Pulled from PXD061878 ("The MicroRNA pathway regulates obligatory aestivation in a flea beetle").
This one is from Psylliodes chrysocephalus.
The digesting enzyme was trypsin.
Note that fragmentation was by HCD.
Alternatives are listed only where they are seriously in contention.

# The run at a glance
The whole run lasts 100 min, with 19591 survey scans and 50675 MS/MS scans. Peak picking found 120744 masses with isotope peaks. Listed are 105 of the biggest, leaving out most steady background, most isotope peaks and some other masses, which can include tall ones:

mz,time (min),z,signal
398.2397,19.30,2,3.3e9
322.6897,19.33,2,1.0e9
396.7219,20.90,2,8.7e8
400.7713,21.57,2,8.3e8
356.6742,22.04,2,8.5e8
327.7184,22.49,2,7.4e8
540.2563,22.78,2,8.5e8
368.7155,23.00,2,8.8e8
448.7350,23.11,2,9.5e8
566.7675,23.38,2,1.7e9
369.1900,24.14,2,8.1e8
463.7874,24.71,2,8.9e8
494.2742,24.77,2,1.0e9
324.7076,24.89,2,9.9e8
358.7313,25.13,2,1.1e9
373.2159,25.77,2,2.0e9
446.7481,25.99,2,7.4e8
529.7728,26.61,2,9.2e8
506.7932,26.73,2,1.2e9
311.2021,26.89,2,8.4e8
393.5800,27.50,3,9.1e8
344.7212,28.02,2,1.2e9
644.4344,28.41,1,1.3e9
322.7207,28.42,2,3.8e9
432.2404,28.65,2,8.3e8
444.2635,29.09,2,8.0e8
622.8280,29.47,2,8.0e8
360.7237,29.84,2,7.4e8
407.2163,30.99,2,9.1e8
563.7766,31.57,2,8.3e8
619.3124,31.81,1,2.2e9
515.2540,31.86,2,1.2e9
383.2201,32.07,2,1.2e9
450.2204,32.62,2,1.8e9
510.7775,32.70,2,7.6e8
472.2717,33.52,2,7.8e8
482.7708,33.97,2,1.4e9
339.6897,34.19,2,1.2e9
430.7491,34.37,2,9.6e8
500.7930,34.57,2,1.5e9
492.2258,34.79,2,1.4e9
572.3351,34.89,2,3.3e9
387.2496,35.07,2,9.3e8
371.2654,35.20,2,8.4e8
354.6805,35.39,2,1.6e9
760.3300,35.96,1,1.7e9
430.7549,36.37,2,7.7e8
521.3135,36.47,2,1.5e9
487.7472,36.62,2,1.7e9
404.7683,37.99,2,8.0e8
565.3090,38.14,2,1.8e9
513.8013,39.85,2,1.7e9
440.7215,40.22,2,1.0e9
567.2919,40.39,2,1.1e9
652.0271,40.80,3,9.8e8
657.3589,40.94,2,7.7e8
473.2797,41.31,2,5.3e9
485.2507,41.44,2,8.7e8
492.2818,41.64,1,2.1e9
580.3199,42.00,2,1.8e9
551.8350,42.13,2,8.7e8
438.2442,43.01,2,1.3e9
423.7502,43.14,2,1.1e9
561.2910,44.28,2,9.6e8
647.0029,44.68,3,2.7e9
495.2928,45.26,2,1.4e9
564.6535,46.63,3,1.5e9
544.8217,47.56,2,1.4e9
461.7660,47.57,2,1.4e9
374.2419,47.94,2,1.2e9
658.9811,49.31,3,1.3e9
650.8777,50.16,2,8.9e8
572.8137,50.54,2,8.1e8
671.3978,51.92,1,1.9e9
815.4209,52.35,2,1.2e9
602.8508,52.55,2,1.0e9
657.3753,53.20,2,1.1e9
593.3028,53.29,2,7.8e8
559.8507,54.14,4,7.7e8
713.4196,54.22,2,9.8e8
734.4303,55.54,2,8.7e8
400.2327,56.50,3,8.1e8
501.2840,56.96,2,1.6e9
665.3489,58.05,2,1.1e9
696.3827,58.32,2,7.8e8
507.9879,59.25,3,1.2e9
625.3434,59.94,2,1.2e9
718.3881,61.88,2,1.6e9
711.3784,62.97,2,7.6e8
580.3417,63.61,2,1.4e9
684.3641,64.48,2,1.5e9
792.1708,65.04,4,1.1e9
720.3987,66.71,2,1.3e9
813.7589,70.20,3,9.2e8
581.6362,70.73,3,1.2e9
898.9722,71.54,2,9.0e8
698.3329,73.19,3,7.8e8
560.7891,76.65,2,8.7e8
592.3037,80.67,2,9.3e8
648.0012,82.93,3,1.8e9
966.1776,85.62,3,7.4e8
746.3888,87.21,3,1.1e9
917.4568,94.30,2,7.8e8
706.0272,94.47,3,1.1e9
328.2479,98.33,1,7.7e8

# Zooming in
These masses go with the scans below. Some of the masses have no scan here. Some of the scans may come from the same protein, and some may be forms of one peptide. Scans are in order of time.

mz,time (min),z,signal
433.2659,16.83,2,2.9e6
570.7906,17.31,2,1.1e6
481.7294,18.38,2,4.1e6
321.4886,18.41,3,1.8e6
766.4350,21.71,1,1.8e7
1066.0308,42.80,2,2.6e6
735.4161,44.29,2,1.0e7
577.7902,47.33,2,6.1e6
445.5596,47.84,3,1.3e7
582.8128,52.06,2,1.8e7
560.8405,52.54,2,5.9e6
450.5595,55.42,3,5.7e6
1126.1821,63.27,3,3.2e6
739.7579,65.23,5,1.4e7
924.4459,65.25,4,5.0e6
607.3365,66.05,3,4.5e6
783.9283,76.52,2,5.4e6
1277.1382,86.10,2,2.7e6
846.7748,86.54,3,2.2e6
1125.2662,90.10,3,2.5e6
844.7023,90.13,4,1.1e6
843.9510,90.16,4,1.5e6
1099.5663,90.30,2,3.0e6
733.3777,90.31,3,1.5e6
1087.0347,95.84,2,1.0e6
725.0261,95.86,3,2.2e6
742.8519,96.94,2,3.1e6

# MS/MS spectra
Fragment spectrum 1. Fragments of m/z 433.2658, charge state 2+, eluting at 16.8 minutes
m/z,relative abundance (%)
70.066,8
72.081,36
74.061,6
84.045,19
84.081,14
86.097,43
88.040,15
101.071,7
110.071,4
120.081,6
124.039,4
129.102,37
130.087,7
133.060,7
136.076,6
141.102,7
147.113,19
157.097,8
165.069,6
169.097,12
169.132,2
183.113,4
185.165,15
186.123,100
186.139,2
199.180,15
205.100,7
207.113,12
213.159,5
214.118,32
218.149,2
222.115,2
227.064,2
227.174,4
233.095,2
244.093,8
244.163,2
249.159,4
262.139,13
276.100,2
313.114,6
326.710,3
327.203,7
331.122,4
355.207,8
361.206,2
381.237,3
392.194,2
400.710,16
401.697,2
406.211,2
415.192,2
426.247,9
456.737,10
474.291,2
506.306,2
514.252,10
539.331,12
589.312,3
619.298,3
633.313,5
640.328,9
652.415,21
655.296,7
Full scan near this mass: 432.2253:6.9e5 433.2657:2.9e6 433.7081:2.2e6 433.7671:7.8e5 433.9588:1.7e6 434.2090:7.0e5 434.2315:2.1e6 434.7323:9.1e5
Plausible peptides: {"NVLLAHAK": "confident"}
Peak assignments: 147.113: y_1, 218.149: y_2, 355.207: y_3, 426.247: y_4, 539.331: y_5, 652.415: y_6, 326.710: y_6²⁺, 214.118: b_2, 327.203: b_3, 129.102: y_1-H2O, 130.087: y_1-NH3, 186.123: a_2, 185.165: internal VL-CO, 199.180: internal LL-CO, 213.159: internal VL, 227.174: internal LL, 72.081: imm V, 84.081: imm K-NH3, 86.097: imm L/I, 110.071: imm H

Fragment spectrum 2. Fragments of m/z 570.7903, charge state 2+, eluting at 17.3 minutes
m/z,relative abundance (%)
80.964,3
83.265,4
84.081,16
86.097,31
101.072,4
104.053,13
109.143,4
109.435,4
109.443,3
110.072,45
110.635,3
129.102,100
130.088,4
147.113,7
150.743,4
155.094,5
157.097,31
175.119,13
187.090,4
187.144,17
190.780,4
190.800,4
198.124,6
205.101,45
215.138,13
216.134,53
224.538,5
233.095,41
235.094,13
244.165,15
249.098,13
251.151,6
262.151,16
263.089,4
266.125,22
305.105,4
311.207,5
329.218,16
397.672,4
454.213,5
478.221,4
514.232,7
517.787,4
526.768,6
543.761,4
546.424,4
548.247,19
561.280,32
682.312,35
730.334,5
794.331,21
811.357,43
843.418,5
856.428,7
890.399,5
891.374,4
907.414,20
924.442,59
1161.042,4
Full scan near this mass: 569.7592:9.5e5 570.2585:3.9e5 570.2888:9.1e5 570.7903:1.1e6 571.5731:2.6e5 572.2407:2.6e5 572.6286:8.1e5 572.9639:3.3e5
Plausible peptides: {"SKLEGFSESR at M+1": "confident"}
Peak assignments: 175.119: y_1, 262.151: y_2, 478.221: y_4, 682.312: y_6, 811.357: y_7, 924.442: y_8, 526.768: y_9²⁺, 216.134: b_2, 329.218: b_3, 794.331: y_7-NH3, 397.672: y_7-NH3²⁺, 907.414: y_8-NH3, 454.213: y_8-NH3²⁺, 198.124: b_2-H2O, 311.207: b_3-H2O, 561.280: parent-H2O²⁺, 84.081: imm K-NH3, 86.097: imm L/I

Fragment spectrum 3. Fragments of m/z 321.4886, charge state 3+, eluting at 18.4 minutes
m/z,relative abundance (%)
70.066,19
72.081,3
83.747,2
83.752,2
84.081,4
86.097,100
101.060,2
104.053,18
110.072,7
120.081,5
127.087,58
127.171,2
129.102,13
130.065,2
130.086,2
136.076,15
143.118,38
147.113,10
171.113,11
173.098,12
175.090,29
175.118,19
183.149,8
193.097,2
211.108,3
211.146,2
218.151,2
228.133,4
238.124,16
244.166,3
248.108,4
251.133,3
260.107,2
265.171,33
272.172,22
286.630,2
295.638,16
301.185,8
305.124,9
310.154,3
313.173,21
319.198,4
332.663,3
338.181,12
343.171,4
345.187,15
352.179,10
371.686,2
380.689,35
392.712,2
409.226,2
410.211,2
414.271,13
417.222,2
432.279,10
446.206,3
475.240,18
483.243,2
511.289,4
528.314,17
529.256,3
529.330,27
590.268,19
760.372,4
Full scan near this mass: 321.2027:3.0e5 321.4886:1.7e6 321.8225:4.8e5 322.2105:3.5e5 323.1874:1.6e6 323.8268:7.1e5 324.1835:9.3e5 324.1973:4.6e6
Plausible peptides: {"AMGLDHYR": "confident"}
Peak assignments: 175.118: y_1, 338.181: y_2, 475.240: y_3, 238.124: y_3²⁺, 590.268: y_4, 295.638: y_4²⁺, 352.179: y_5²⁺, 760.372: y_6, 380.689: y_6²⁺, 446.206: y_7²⁺, 260.107: b_3, 286.630: y_4-H2O²⁺, 343.171: y_5-H2O²⁺, 371.686: y_6-H2O²⁺, 175.090: a_2, 143.118: internal GL-CO, 171.113: internal GL, 86.097: imm L/I, 104.053: imm M, 110.072: imm H, 136.076: imm Y

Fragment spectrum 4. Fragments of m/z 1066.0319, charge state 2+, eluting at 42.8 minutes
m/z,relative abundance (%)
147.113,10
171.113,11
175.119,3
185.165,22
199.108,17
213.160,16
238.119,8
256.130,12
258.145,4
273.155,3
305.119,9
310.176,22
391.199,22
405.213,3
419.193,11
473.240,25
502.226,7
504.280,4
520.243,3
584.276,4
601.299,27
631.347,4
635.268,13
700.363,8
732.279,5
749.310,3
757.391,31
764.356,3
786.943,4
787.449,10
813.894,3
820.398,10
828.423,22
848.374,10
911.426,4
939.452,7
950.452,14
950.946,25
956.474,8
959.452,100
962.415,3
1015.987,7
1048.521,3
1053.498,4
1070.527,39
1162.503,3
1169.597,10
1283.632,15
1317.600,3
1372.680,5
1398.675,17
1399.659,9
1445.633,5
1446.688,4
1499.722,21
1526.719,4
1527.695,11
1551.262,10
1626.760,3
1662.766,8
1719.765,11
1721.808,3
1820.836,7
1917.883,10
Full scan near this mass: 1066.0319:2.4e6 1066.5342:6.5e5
Plausible peptides: {"VLPTGYTDNVNQAGVQYYK at M+1": "confident"}
Peak assignments: 147.113: y_1, 310.176: y_2, 473.240: y_3, 601.299: y_4, 700.363: y_5, 757.391: y_6, 828.423: y_7, 956.474: y_8, 1070.527: y_9, 1169.597: y_10, 1283.632: y_11, 1398.675: y_12, 1499.722: y_13, 1662.766: y_14, 1719.765: y_15, 1820.836: y_16, 1917.883: y_17, 959.452: y_17²⁺, 1015.987: y_18²⁺, 213.160: b_2, 631.347: b_6, 584.276: y_4-NH3, 939.452: y_8-NH3, 1053.498: y_9-NH3, 950.452: y_17-H2O²⁺, 950.946: y_17-NH3²⁺, 185.165: a_2, 171.113: internal PT-CO, 199.108: internal PT, 238.119: internal PTG-H2O, 256.130: internal PTG, 391.199: internal VQY, 419.193: internal PTGY, 520.243: internal PTGYT, 635.268: internal PTGYTD

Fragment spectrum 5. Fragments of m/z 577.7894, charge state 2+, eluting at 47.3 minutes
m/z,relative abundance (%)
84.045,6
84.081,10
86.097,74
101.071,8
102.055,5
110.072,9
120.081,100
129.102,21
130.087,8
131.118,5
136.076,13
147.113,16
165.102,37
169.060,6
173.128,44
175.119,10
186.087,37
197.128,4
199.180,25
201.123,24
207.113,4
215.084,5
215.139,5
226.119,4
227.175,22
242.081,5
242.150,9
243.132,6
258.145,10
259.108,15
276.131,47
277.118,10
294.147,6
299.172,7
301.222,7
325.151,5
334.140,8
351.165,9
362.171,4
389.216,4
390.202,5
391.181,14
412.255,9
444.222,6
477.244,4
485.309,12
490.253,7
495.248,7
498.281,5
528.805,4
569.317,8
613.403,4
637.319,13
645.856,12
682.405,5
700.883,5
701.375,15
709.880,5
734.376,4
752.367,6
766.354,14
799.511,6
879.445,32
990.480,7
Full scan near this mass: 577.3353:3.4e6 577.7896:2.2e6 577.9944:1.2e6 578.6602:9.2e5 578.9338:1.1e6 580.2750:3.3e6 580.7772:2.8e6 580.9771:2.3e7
Plausible peptides: {"FQIEFVDEK": "confident"}
Peak assignments: 147.113: y_1, 391.181: y_3, 490.253: y_4, 637.319: y_5, 766.354: y_6, 879.445: y_7, 276.131: b_2, 389.216: b_3, 129.102: y_1-H2O, 130.087: y_1-NH3, 258.145: y_2-H2O, 990.480: y_8-NH3, 495.248: y_8-H2O²⁺, 259.108: b_2-NH3, 215.139: internal IE-CO, 242.150: internal QI, 243.132: internal IE, 277.118: internal EF, 362.171: internal FVD, 390.202: internal IEF, 84.045: imm E-H2O, 84.081: imm K-NH3, 86.097: imm L/I, 101.071: imm Q, 102.055: imm E, 120.081: imm F

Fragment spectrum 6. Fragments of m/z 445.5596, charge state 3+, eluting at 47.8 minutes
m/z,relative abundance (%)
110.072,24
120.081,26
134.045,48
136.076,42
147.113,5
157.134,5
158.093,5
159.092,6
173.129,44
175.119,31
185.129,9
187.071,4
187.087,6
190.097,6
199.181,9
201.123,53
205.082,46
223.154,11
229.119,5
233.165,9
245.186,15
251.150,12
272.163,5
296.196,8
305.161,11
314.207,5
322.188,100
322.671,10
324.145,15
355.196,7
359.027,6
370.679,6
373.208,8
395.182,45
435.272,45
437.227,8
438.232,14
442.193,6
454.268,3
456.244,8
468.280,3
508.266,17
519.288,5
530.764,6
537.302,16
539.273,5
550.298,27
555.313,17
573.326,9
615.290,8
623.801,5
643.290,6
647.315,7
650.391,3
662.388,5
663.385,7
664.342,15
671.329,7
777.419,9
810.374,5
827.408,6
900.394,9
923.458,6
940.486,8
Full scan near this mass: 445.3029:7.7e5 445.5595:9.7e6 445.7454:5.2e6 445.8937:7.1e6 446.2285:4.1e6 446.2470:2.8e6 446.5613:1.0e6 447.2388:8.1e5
Plausible peptides: {"AWHIYNDLFR": "confident"}
Peak assignments: 175.119: y_1, 322.188: y_2, 435.272: y_3, 550.298: y_4, 664.342: y_5, 827.408: y_6, 940.486: y_7, 539.273: y_8²⁺, 395.182: b_3, 508.266: b_4, 671.329: b_5, 900.394: b_7, 158.093: y_1-NH3, 305.161: y_2-NH3, 647.315: y_5-NH3, 810.374: y_6-NH3, 923.458: y_7-NH3, 530.764: y_8-NH3²⁺, 623.801: y_9-NH3²⁺, 442.193: b_7-NH3²⁺, 201.123: internal DL-CO, 223.154: internal HI-CO, 229.119: internal DL, 251.150: internal HI, 324.145: internal WH, 437.227: internal WHI, 110.072: imm H, 120.081: imm F, 136.076: imm Y, 159.092: imm W

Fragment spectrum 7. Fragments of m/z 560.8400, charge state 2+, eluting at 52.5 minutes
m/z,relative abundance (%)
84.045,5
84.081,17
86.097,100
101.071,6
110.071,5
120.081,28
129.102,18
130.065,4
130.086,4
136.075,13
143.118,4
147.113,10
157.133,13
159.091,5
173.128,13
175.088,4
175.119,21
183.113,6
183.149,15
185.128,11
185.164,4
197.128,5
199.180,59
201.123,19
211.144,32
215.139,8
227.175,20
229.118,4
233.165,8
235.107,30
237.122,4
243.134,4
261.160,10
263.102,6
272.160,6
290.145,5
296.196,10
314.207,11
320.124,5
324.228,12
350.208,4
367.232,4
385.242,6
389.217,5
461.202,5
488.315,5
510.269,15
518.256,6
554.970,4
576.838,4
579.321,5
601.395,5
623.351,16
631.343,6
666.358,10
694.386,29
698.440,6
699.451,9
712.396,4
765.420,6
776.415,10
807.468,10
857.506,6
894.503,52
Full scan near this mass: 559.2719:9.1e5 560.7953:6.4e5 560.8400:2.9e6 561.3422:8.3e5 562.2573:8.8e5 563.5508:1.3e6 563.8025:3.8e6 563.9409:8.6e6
Plausible peptides: {"LLSLAIYATR": "confident"}
Peak assignments: 175.119: y_1, 510.269: y_4, 623.351: y_5, 694.386: y_6, 807.468: y_7, 894.503: y_8, 227.175: b_2, 314.207: b_3, 296.196: b_3-H2O, 199.180: a_2, 157.133: internal LA-CO, 173.128: internal LS-CO, 183.113: internal LS-H2O, 185.128: internal LA, 201.123: internal LS, 235.107: internal YA, 272.160: internal SLA, 385.242: internal LSLA, 86.097: imm L/I, 136.075: imm Y

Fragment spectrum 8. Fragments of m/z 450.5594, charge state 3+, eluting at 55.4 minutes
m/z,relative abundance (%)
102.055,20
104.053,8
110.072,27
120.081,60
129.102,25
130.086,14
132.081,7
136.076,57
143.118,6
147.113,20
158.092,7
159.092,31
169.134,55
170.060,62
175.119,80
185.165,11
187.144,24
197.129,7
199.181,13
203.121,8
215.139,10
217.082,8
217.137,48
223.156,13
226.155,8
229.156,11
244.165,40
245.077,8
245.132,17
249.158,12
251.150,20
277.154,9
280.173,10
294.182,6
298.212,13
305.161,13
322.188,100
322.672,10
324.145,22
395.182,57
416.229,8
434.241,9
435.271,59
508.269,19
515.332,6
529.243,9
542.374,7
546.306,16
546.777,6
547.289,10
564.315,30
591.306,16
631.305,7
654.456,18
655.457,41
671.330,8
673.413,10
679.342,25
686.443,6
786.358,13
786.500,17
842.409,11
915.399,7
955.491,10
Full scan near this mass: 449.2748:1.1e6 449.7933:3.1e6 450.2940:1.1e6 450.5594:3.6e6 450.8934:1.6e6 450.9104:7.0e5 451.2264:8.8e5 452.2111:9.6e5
Plausible peptides: {"AWHIYDELFR": "confident"}
Peak assignments: 175.119: y_1, 322.188: y_2, 435.271: y_3, 564.315: y_4, 679.342: y_5, 842.409: y_6, 955.491: y_7, 546.777: y_8²⁺, 395.182: b_3, 508.269: b_4, 671.330: b_5, 786.358: b_6, 915.399: b_7, 158.092: y_1-NH3, 305.161: y_2-NH3, 546.306: y_4-H2O, 547.289: y_4-NH3, 631.305: y_9-NH3²⁺, 217.082: internal DE-CO, 223.156: internal HI-CO, 245.077: internal DE, 249.158: internal IY-CO, 251.150: internal HI, 277.154: internal IY, 324.145: internal WH, 529.243: internal HIYD, 102.055: imm E, 110.072: imm H, 120.081: imm F, 136.076: imm Y, 159.092: imm W

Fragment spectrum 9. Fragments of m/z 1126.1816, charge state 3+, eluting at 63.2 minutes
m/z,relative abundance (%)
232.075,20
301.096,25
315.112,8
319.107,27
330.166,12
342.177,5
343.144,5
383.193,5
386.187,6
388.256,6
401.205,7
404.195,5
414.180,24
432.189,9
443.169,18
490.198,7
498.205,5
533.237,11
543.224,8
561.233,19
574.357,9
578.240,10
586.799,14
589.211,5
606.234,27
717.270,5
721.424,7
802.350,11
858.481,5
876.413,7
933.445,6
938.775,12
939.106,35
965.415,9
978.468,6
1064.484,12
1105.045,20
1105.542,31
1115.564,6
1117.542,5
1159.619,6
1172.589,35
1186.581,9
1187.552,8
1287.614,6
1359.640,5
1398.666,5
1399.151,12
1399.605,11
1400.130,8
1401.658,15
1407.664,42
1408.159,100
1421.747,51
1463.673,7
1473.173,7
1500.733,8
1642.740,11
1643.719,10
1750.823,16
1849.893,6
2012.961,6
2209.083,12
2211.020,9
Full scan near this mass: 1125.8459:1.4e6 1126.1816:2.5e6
Plausible peptides: {"AC[+57.0215]SLEPGC[+57.0215]QYPVYVSYVNDGPC[+57.0215]HFSVQLK at M+2": "fairly confident"}
Peak assignments: 388.256: y_3, 574.357: y_5, 721.424: y_6, 858.481: y_7, 1115.564: y_9, 1172.589: y_10, 586.799: y_10²⁺, 1287.614: y_11, 1401.658: y_12, 1500.733: y_13, 1750.823: y_15, 1849.893: y_16, 2012.961: y_17, 2209.083: y_19, 1105.045: y_19²⁺, 1186.581: y_20²⁺, 1407.664: y_24²⁺, 232.075: b_2, 319.107: b_3, 432.189: b_4, 561.233: b_5, 1398.666: y_24-H2O²⁺, 1399.151: y_24-NH3²⁺, 1463.673: y_25-NH3²⁺, 1643.719: y_28-NH3²⁺, 301.096: b_3-H2O, 414.180: b_4-H2O, 543.224: b_5-H2O, 404.195: a_4, 533.237: a_5, 315.112: internal PGC[+57.0215], 330.166: internal SLE, 443.169: internal PGC[+57.0215]Q, 490.198: internal C[+57.0215]SLE, 606.234: internal PGC[+57.0215]QY, 1105.542: y_19²⁺+i, 1408.159: y_24²⁺+i

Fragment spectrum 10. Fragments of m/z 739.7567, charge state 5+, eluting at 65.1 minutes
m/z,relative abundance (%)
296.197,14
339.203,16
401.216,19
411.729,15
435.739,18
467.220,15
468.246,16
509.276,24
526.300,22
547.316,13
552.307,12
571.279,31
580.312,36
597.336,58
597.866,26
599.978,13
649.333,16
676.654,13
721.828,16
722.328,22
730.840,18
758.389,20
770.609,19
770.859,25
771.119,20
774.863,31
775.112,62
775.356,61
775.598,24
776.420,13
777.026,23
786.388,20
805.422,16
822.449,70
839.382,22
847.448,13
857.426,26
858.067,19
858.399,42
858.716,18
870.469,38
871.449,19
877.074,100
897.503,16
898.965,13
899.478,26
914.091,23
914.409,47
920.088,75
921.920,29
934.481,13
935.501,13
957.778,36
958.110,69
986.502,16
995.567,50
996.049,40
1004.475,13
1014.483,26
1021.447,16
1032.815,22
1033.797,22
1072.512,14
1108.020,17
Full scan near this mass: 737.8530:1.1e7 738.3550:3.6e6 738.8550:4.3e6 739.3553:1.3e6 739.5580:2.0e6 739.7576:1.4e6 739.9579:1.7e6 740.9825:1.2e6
Plausible peptides: {"IGVANAAPQIEGGWDADGKGETIWDHFAHTFPER at M+2": "fairly confident"}
Peak assignments: 401.216: y_3, 649.333: y_5, 786.388: y_6, 857.426: y_7, 1004.475: y_8, 571.279: y_9²⁺, 721.828: y_11²⁺, 921.920: y_15²⁺, 1014.483: y_17²⁺, 676.654: y_17³⁺, 777.026: y_20³⁺, 858.067: y_22³⁺, 877.074: y_23³⁺, 920.088: y_24³⁺, 957.778: y_25³⁺, 1032.815: y_27³⁺, 526.300: b_6, 597.336: b_7, 822.449: b_9, 986.502: y_8-H2O, 509.276: b_6-NH3, 580.312: b_7-NH3, 805.422: b_9-NH3, 339.203: internal PQI, 468.246: internal PQIE, 722.328: y_11²⁺+i, 858.399: y_22³⁺+i, 958.110: y_25³⁺+i

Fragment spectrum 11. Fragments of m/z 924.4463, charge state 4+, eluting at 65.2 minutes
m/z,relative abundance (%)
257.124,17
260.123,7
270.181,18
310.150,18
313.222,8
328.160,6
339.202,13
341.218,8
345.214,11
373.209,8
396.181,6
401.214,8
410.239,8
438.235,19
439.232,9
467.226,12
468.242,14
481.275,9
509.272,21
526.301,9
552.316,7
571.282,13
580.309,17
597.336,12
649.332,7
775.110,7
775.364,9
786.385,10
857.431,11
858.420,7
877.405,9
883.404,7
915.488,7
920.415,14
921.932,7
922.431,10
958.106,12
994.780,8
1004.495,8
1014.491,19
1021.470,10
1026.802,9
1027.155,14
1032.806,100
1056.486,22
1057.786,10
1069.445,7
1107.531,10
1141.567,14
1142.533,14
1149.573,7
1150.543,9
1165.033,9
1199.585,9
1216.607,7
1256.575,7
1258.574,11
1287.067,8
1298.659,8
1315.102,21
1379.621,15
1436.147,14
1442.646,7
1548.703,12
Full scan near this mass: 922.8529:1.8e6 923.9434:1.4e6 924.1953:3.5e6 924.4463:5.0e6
Plausible peptides: {"IGVANAAPQIEGGWDADGKGETIWDHFAHTFPER at M+2": "confident"}
Peak assignments: 401.214: y_3, 649.332: y_5, 786.385: y_6, 857.431: y_7, 1004.495: y_8, 1141.567: y_9, 571.282: y_9²⁺, 1256.575: y_10, 1442.646: y_11, 921.932: y_15²⁺, 1014.491: y_17²⁺, 1107.531: y_19²⁺, 1165.033: y_20²⁺, 1315.102: y_23²⁺, 1379.621: y_24²⁺, 1436.147: y_25²⁺, 1548.703: y_27²⁺, 1032.806: y_27³⁺, 1056.486: y_28³⁺, 270.181: b_3, 341.218: b_4, 526.301: b_6, 597.336: b_7, 438.235: b_5-NH3, 509.272: b_6-NH3, 580.309: b_7-NH3, 313.222: a_4, 257.124: internal ANA, 310.150: internal AHT, 328.160: internal ANAA, 339.202: internal PQI, 410.239: internal APQI, 468.242: internal PQIE, 922.431: y_15²⁺+i

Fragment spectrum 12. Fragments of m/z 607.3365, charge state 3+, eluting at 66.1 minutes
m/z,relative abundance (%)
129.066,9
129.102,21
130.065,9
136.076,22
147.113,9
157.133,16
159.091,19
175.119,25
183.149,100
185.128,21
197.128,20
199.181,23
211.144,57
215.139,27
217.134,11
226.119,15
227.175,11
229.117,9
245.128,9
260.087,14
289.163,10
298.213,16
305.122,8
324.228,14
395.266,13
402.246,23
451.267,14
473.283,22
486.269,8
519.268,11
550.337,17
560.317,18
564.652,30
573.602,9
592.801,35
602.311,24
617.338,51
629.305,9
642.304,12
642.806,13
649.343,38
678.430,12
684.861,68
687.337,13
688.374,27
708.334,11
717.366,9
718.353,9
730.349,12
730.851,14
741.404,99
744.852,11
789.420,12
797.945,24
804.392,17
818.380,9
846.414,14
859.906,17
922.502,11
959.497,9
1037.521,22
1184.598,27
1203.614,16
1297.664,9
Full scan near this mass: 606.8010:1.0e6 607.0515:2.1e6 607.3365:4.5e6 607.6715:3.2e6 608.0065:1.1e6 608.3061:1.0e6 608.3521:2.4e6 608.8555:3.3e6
Plausible peptides: {"GAPIIALFDEDKVLYR": "confident"}
Peak assignments: 175.119: y_1, 451.267: y_3, 550.337: y_4, 678.430: y_5, 922.502: y_7, 1037.521: y_8, 519.268: y_8²⁺, 1184.598: y_9, 592.801: y_9²⁺, 649.343: y_10²⁺, 684.861: y_11²⁺, 741.404: y_12²⁺, 797.945: y_13²⁺, 564.652: y_14³⁺, 129.066: b_2, 226.119: b_3, 298.213: internal IIA, 324.228: internal PII, 395.266: internal APII, 136.076: imm Y

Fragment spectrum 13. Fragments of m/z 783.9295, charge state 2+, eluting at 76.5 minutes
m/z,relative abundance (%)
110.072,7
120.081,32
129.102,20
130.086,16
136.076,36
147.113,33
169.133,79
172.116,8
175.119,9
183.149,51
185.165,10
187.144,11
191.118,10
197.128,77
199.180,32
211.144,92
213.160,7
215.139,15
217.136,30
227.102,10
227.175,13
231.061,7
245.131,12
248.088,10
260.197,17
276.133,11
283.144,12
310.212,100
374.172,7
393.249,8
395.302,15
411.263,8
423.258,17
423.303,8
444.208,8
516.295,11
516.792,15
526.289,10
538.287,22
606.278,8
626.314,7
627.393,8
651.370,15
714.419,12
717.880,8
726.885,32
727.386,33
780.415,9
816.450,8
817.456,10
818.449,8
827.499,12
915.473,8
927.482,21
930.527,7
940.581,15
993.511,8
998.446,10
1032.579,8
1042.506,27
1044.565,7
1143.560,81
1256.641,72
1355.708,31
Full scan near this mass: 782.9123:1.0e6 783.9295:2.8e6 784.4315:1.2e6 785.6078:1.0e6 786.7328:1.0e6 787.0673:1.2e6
Plausible peptides: {"LPVLTDFEIDYIK at M+1": "confident"}
Peak assignments: 147.113: y_1, 260.197: y_2, 423.258: y_3, 538.287: y_4, 651.370: y_5, 780.415: y_6, 927.482: y_7, 1042.506: y_8, 1143.560: y_9, 1256.641: y_10, 1355.708: y_11, 726.885: y_12²⁺, 211.144: b_2, 310.212: b_3, 915.473: b_8, 129.102: y_1-H2O, 130.086: y_1-NH3, 717.880: y_12-H2O²⁺, 183.149: a_2, 169.133: internal PV-CO, 185.165: internal VL-CO, 187.144: internal LT-CO, 197.128: internal PV, 213.160: internal VL, 215.139: internal LT, 411.263: internal PVLT, 526.289: internal PVLTD, 120.081: imm F, 136.076: imm Y, 727.386: y_12²⁺+i

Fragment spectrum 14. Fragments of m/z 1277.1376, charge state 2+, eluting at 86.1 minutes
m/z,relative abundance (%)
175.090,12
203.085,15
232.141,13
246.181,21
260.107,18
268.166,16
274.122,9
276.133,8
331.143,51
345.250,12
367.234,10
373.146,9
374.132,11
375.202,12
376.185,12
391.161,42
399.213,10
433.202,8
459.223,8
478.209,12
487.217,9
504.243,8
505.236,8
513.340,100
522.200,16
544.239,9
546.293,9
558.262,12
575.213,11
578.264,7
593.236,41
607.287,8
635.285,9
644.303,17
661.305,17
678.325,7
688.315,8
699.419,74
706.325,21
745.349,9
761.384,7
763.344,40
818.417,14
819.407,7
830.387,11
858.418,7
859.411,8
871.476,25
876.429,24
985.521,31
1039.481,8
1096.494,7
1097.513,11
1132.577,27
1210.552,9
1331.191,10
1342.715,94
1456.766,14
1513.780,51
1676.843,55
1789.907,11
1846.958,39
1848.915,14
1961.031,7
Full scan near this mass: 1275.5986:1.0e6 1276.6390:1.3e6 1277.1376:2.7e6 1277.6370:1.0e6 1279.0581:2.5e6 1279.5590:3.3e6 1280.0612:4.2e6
Plausible peptides: {"AMQFDIGIYGNPLFNGDWPAVVK at M+1": "confident"}
Peak assignments: 246.181: y_2, 345.250: y_3, 513.340: y_5, 699.419: y_6, 871.476: y_8, 985.521: y_9, 1132.577: y_10, 1342.715: y_12, 1456.766: y_13, 1513.780: y_14, 1676.843: y_15, 1789.907: y_16, 1846.958: y_17, 203.085: b_2, 331.143: b_3, 478.209: b_4, 593.236: b_5, 706.325: b_6, 763.344: b_7, 876.429: b_8, 1039.481: b_9, 1210.552: b_11, 688.315: b_6-H2O, 858.418: b_8-H2O, 859.411: b_8-NH3, 175.090: a_2, 678.325: a_6, 260.107: internal MQ, 268.166: internal PAV, 276.133: internal QF, 367.234: internal PAVV, 375.202: internal LFN, 376.185: internal FDI, 391.161: internal QFD, 504.243: internal QFDI, 522.200: internal MQFD, 644.303: internal PLFNGD

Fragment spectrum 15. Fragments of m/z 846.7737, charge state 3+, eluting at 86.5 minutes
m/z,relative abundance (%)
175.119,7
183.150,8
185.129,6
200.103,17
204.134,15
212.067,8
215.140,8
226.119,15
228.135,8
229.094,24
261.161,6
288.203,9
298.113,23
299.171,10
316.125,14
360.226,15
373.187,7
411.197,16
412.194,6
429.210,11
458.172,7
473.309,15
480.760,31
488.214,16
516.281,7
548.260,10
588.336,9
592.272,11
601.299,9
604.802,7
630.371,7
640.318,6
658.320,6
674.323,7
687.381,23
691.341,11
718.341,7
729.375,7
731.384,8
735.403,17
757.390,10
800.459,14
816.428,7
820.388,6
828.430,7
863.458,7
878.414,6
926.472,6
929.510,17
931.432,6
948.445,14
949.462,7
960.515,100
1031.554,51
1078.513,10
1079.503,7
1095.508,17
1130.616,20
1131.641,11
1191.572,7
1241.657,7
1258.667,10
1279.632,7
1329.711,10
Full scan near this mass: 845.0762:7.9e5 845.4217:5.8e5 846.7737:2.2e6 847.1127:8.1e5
Plausible peptides: {"NNSLYVEQFLAQVAPQFDLGVGK at M+1": "confident"}
Peak assignments: 204.134: y_2, 360.226: y_4, 473.309: y_5, 588.336: y_6, 735.403: y_7, 863.458: y_8, 960.515: y_9, 480.760: y_9²⁺, 1031.554: y_10, 516.281: y_10²⁺, 1130.616: y_11, 1258.667: y_12, 1329.711: y_13, 229.094: b_2, 316.125: b_3, 429.210: b_4, 592.272: b_5, 691.341: b_6, 820.388: b_7, 948.445: b_8, 1095.508: b_9, 1279.632: b_11, 1241.657: y_12-NH3, 212.067: b_2-NH3, 298.113: b_3-H2O, 411.197: b_4-H2O, 674.323: b_6-NH3, 1191.572: b_10-NH3, 185.129: internal LA, 200.103: internal AQ, 226.119: internal PQ, 228.135: internal QV, 261.161: internal FL, 299.171: internal AQV, 373.187: internal PQF, 488.214: internal PQFD, 601.299: internal PQFDL, 658.320: internal PQFDLG

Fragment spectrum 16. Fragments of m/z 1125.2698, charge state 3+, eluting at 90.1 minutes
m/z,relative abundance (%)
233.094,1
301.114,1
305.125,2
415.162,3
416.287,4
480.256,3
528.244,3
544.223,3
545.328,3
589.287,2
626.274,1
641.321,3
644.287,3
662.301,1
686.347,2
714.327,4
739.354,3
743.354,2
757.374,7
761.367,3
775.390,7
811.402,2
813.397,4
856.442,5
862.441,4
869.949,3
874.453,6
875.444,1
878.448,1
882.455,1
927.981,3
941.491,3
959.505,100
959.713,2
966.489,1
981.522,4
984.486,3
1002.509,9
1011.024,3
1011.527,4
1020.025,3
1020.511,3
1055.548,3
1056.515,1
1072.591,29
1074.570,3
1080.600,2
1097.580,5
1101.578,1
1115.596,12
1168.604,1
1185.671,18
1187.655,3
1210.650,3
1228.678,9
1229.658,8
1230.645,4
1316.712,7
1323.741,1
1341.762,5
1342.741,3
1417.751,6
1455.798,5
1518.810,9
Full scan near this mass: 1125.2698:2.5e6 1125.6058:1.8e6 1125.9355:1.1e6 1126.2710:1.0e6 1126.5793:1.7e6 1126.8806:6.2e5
Plausible peptides: {"ISTGETSVVQLLLNGQDVTTMLLPSTEEGLVK at M+1": "confident"}
Peak assignments: 416.287: y_4, 545.328: y_5, 959.505: y_9, 480.256: y_9²⁺, 1072.591: y_10, 1185.671: y_11, 1316.712: y_12, 1417.751: y_13, 1518.810: y_14, 589.287: b_6, 775.390: b_8, 874.453: b_9, 1002.509: b_10, 1115.596: b_11, 1228.678: b_12, 1341.762: b_13, 1455.798: b_14, 941.491: y_9-H2O, 757.374: b_8-H2O, 856.442: b_9-H2O, 1097.580: b_11-H2O, 1323.741: b_13-H2O, 233.094: internal TM, 301.114: internal GQD, 544.223: internal PSTEE

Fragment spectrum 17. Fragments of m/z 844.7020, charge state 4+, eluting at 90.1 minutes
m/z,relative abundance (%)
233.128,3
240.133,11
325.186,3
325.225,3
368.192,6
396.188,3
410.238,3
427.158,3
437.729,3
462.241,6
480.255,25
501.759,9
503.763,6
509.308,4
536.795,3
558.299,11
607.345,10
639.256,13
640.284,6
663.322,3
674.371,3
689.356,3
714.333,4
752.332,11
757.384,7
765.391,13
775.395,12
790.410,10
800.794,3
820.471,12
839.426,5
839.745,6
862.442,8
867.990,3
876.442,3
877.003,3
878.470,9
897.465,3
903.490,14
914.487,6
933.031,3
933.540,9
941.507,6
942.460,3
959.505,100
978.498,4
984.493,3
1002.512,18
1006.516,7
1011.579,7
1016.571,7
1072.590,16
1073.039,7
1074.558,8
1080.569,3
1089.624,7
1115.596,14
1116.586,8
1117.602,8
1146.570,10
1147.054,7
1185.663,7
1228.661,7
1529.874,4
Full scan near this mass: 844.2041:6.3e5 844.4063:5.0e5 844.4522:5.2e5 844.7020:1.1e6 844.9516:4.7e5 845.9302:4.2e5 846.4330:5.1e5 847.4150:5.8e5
Plausible peptides: {"ISTGETSVVQLLLNGQDVTTMLLPSTEEGLVK at M+3": "leaning", "ISTGETSVVQLLLN[+0.9840]GQDVTTMLLPSTEEGLVK at M+2": "doubtful"}
Deamidation and a 13C precursor both add about 1 Da.
Peak assignments, taking the likeliest candidate: 674.371: y_6, 862.442: y_8, 959.505: y_9, 480.255: y_9²⁺, 1072.590: y_10, 536.795: y_10²⁺, 1185.663: y_11, 1073.039: y_20²⁺, 775.395: b_8, 1002.512: b_10, 1115.596: b_11, 1228.661: b_12, 941.507: y_9-H2O, 942.460: y_9-NH3, 757.384: b_8-H2O, 984.493: b_10-H2O

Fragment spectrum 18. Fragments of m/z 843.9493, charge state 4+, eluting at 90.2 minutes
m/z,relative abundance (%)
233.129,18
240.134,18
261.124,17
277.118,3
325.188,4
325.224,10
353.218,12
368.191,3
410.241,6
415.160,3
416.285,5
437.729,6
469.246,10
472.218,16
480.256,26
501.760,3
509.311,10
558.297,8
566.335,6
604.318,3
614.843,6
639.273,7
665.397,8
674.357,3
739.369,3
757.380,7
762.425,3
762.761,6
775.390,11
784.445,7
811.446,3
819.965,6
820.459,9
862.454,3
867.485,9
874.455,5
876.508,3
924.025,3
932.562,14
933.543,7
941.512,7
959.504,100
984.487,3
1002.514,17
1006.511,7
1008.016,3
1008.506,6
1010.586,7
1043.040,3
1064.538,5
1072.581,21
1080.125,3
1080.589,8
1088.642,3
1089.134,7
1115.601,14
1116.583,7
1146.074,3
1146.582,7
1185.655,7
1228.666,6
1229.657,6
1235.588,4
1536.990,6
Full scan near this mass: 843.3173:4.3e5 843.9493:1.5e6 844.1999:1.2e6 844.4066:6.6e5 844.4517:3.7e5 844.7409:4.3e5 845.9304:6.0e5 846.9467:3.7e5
Plausible peptides: {"ISTGETSVVQLLLNGQDVTTMLLPSTEEGLVK": "fairly confident"}
Peak assignments: 416.285: y_4, 862.454: y_8, 959.504: y_9, 480.256: y_9²⁺, 1072.581: y_10, 1185.655: y_11, 775.390: b_8, 874.455: b_9, 1002.514: b_10, 1115.601: b_11, 1228.666: b_12, 941.512: y_9-H2O, 1008.016: y_19-NH3²⁺, 1064.538: y_20-NH3²⁺, 757.380: b_8-H2O, 984.487: b_10-H2O, 415.160: internal NGQD

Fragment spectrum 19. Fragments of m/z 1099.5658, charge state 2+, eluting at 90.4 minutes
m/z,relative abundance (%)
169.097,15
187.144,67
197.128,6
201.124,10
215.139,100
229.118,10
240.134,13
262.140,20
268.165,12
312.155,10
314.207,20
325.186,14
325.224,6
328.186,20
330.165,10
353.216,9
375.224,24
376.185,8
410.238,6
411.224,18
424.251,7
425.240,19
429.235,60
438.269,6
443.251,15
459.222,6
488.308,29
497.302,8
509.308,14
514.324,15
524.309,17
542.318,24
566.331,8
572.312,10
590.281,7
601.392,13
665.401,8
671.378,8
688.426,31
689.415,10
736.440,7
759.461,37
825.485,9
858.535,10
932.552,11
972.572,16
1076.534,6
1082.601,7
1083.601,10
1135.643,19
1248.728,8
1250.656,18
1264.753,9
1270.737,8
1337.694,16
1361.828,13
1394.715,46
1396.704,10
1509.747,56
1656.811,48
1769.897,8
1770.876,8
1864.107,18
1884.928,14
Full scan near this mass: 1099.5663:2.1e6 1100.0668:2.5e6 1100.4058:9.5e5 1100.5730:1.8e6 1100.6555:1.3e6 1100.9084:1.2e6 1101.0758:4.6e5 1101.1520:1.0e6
Plausible peptides: {"TLVDLFDGSDYNVASLLLDK": "confident"}
Peak assignments: 262.140: y_2, 375.224: y_3, 488.308: y_4, 601.392: y_5, 688.426: y_6, 759.461: y_7, 858.535: y_8, 972.572: y_9, 1135.643: y_10, 1250.656: y_11, 1337.694: y_12, 1394.715: y_13, 1509.747: y_14, 1656.811: y_15, 1769.897: y_16, 1884.928: y_17, 215.139: b_2, 314.207: b_3, 429.235: b_4, 542.318: b_5, 197.128: b_2-H2O, 411.224: b_4-H2O, 524.309: b_5-H2O, 671.378: b_6-H2O, 187.144: a_2, 514.324: a_5, 201.124: internal SL, 229.118: internal DL, 328.186: internal LVD, 376.185: internal DLF

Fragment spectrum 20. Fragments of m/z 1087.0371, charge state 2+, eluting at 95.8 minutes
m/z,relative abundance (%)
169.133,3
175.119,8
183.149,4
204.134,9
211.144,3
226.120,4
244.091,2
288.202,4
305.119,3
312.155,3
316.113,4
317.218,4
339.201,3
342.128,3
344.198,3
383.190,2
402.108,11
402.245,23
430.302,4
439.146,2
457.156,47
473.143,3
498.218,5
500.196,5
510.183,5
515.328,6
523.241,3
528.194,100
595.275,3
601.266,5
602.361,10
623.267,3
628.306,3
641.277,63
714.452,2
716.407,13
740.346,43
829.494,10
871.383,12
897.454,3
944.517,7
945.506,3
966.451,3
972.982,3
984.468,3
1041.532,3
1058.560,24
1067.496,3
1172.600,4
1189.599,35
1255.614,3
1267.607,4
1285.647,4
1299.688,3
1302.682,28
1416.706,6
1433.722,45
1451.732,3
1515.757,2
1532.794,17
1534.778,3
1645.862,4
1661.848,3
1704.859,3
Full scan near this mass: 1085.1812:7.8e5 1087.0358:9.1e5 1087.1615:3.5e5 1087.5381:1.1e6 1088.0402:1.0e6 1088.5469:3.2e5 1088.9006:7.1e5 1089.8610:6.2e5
Plausible peptides: {"[-17.0265]-QTEDALVMLMNDINSINLR": "confident"}
Peak assignments: 175.119: y_1, 288.202: y_2, 402.245: y_3, 515.328: y_4, 602.361: y_5, 716.407: y_6, 829.494: y_7, 944.517: y_8, 1058.560: y_9, 1189.599: y_10, 1302.682: y_11, 1433.722: y_12, 1532.794: y_13, 1645.862: y_14, 342.128: b_3, 457.156: b_4, 528.194: b_5, 641.277: b_6, 740.346: b_7, 871.383: b_8, 984.468: b_9, 1041.532: y_9-NH3, 1285.647: y_11-NH3, 1416.706: y_12-NH3, 1515.757: y_13-NH3, 439.146: b_4-H2O, 510.183: b_5-H2O, 623.267: b_6-H2O, 966.451: b_9-H2O, 500.196: a_5, 316.113: internal EDA, 344.198: internal LVM

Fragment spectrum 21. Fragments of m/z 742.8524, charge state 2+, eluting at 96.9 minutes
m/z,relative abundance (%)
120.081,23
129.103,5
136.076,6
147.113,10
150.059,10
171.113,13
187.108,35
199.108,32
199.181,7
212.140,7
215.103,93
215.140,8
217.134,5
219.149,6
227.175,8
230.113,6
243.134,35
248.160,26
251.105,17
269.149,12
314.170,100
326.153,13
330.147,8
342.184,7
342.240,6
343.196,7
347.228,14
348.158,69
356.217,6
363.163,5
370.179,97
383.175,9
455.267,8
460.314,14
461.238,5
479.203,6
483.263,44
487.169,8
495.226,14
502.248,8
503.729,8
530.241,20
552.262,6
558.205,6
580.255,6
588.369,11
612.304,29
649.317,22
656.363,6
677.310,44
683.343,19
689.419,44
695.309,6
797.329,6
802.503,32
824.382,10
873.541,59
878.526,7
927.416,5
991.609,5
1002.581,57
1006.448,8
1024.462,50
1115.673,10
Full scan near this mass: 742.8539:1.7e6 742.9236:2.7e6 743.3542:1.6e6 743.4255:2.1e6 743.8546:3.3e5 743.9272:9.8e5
Plausible peptides: {"DVVFPPMGFFPTM": "confident"}
Peak assignments: 150.059: y_1, 251.105: y_2, 348.158: y_3, 495.226: y_4, 927.416: y_8, 1024.462: y_9, 215.103: b_2, 314.170: b_3, 461.238: b_4, 330.147: y_3-H2O, 1006.448: y_9-H2O, 187.108: a_2, 326.153: internal PPM, 383.175: internal PPMG, 530.241: internal PPMGF, 580.255: internal PMGFF, 677.310: internal PPMGFF, 120.081: imm F

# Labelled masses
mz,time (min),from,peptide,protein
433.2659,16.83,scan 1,NVLLAHAK,beta-glucosidase (A0A9P0CDX3)
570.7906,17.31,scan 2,SKLEGFSESR at M+1,beta-glucosidase (A0A9P0CDX3)
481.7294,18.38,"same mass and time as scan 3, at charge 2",AMGLDHYR,beta-glucosidase (A0A9P0CDX3)
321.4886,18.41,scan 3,AMGLDHYR,beta-glucosidase (A0A9P0CDX3)
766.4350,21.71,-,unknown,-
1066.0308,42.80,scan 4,VLPTGYTDNVNQAGVQYYK at M+1,beta-glucosidase (A0A9P0CDX3)
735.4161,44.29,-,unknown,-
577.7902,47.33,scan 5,FQIEFVDEK,Tudor domain-containing protein (A0A9P0CR83)
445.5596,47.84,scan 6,AWHIYNDLFR,beta-glucosidase (A0A9P0CDX3)
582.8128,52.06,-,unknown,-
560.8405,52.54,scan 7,LLSLAIYATR,Tudor domain-containing protein (A0A9P0CR83)
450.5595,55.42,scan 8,AWHIYDELFR,a variant or close relative of beta-glucosidase (A0A9P0CDX3)
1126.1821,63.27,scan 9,AC[+57.0215]SLEPGC[+57.0215]QYPVYVSYVNDGPC[+57.0215]HFSVQLK at M+2,Tudor domain-containing protein (A0A9P0CR83)
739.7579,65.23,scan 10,IGVANAAPQIEGGWDADGKGETIWDHFAHTFPER at M+2,beta-glucosidase (A0A9P0CDX3)
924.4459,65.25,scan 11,IGVANAAPQIEGGWDADGKGETIWDHFAHTFPER at M+2,beta-glucosidase (A0A9P0CDX3)
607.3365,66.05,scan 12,GAPIIALFDEDKVLYR,Tudor domain-containing protein (A0A9P0CR83)
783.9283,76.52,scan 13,LPVLTDFEIDYIK at M+1,a variant or close relative of beta-glucosidase (A0A9P0CDX3)
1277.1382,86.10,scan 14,AMQFDIGIYGNPLFNGDWPAVVK at M+1,beta-glucosidase (A0A9P0CDX3)
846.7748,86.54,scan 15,NNSLYVEQFLAQVAPQFDLGVGK at M+1,Tudor domain-containing protein (A0A9P0CR83)
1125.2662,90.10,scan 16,ISTGETSVVQLLLNGQDVTTMLLPSTEEGLVK at M+1,Tudor domain-containing protein (A0A9P0CR83)
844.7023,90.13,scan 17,ISTGETSVVQLLLNGQDVTTMLLPSTEEGLVK at M+3 (uncertain),Tudor domain-containing protein (A0A9P0CR83)
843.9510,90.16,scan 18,ISTGETSVVQLLLNGQDVTTMLLPSTEEGLVK,Tudor domain-containing protein (A0A9P0CR83)
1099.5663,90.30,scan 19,TLVDLFDGSDYNVASLLLDK,Tudor domain-containing protein (A0A9P0CR83)
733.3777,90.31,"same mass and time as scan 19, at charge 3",TLVDLFDGSDYNVASLLLDK,Tudor domain-containing protein (A0A9P0CR83)
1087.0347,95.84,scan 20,[-17.0265]-QTEDALVMLMNDINSINLR,Tudor domain-containing protein (A0A9P0CR83)
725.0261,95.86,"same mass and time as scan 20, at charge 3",[-17.0265]-QTEDALVMLMNDINSINLR,Tudor domain-containing protein (A0A9P0CR83)
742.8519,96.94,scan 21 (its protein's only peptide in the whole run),DVVFPPMGFFPTM,Uncharacterized protein (A0A9P0GI97) (rests on one peptide)

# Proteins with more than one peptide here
- Scans 1, 2, 3, 4, 6, 8, 10, 11, 13 and 14: 9 peptides of beta-glucosidase (PSYICH_LOCUS654, A0A9P0CDX3) or of its close relatives.
- Scans 5, 7, 9, 12, 15, 16, 17, 18, 19 and 20: 8 peptides of Tudor domain-containing protein (PSYICH_LOCUS5422, A0A9P0CR83). These scans cover residues 30-52, 231-278, 576-595, 940-955, 1489-1498, 1711-1742 and 1791-1799 of its 3040 residues.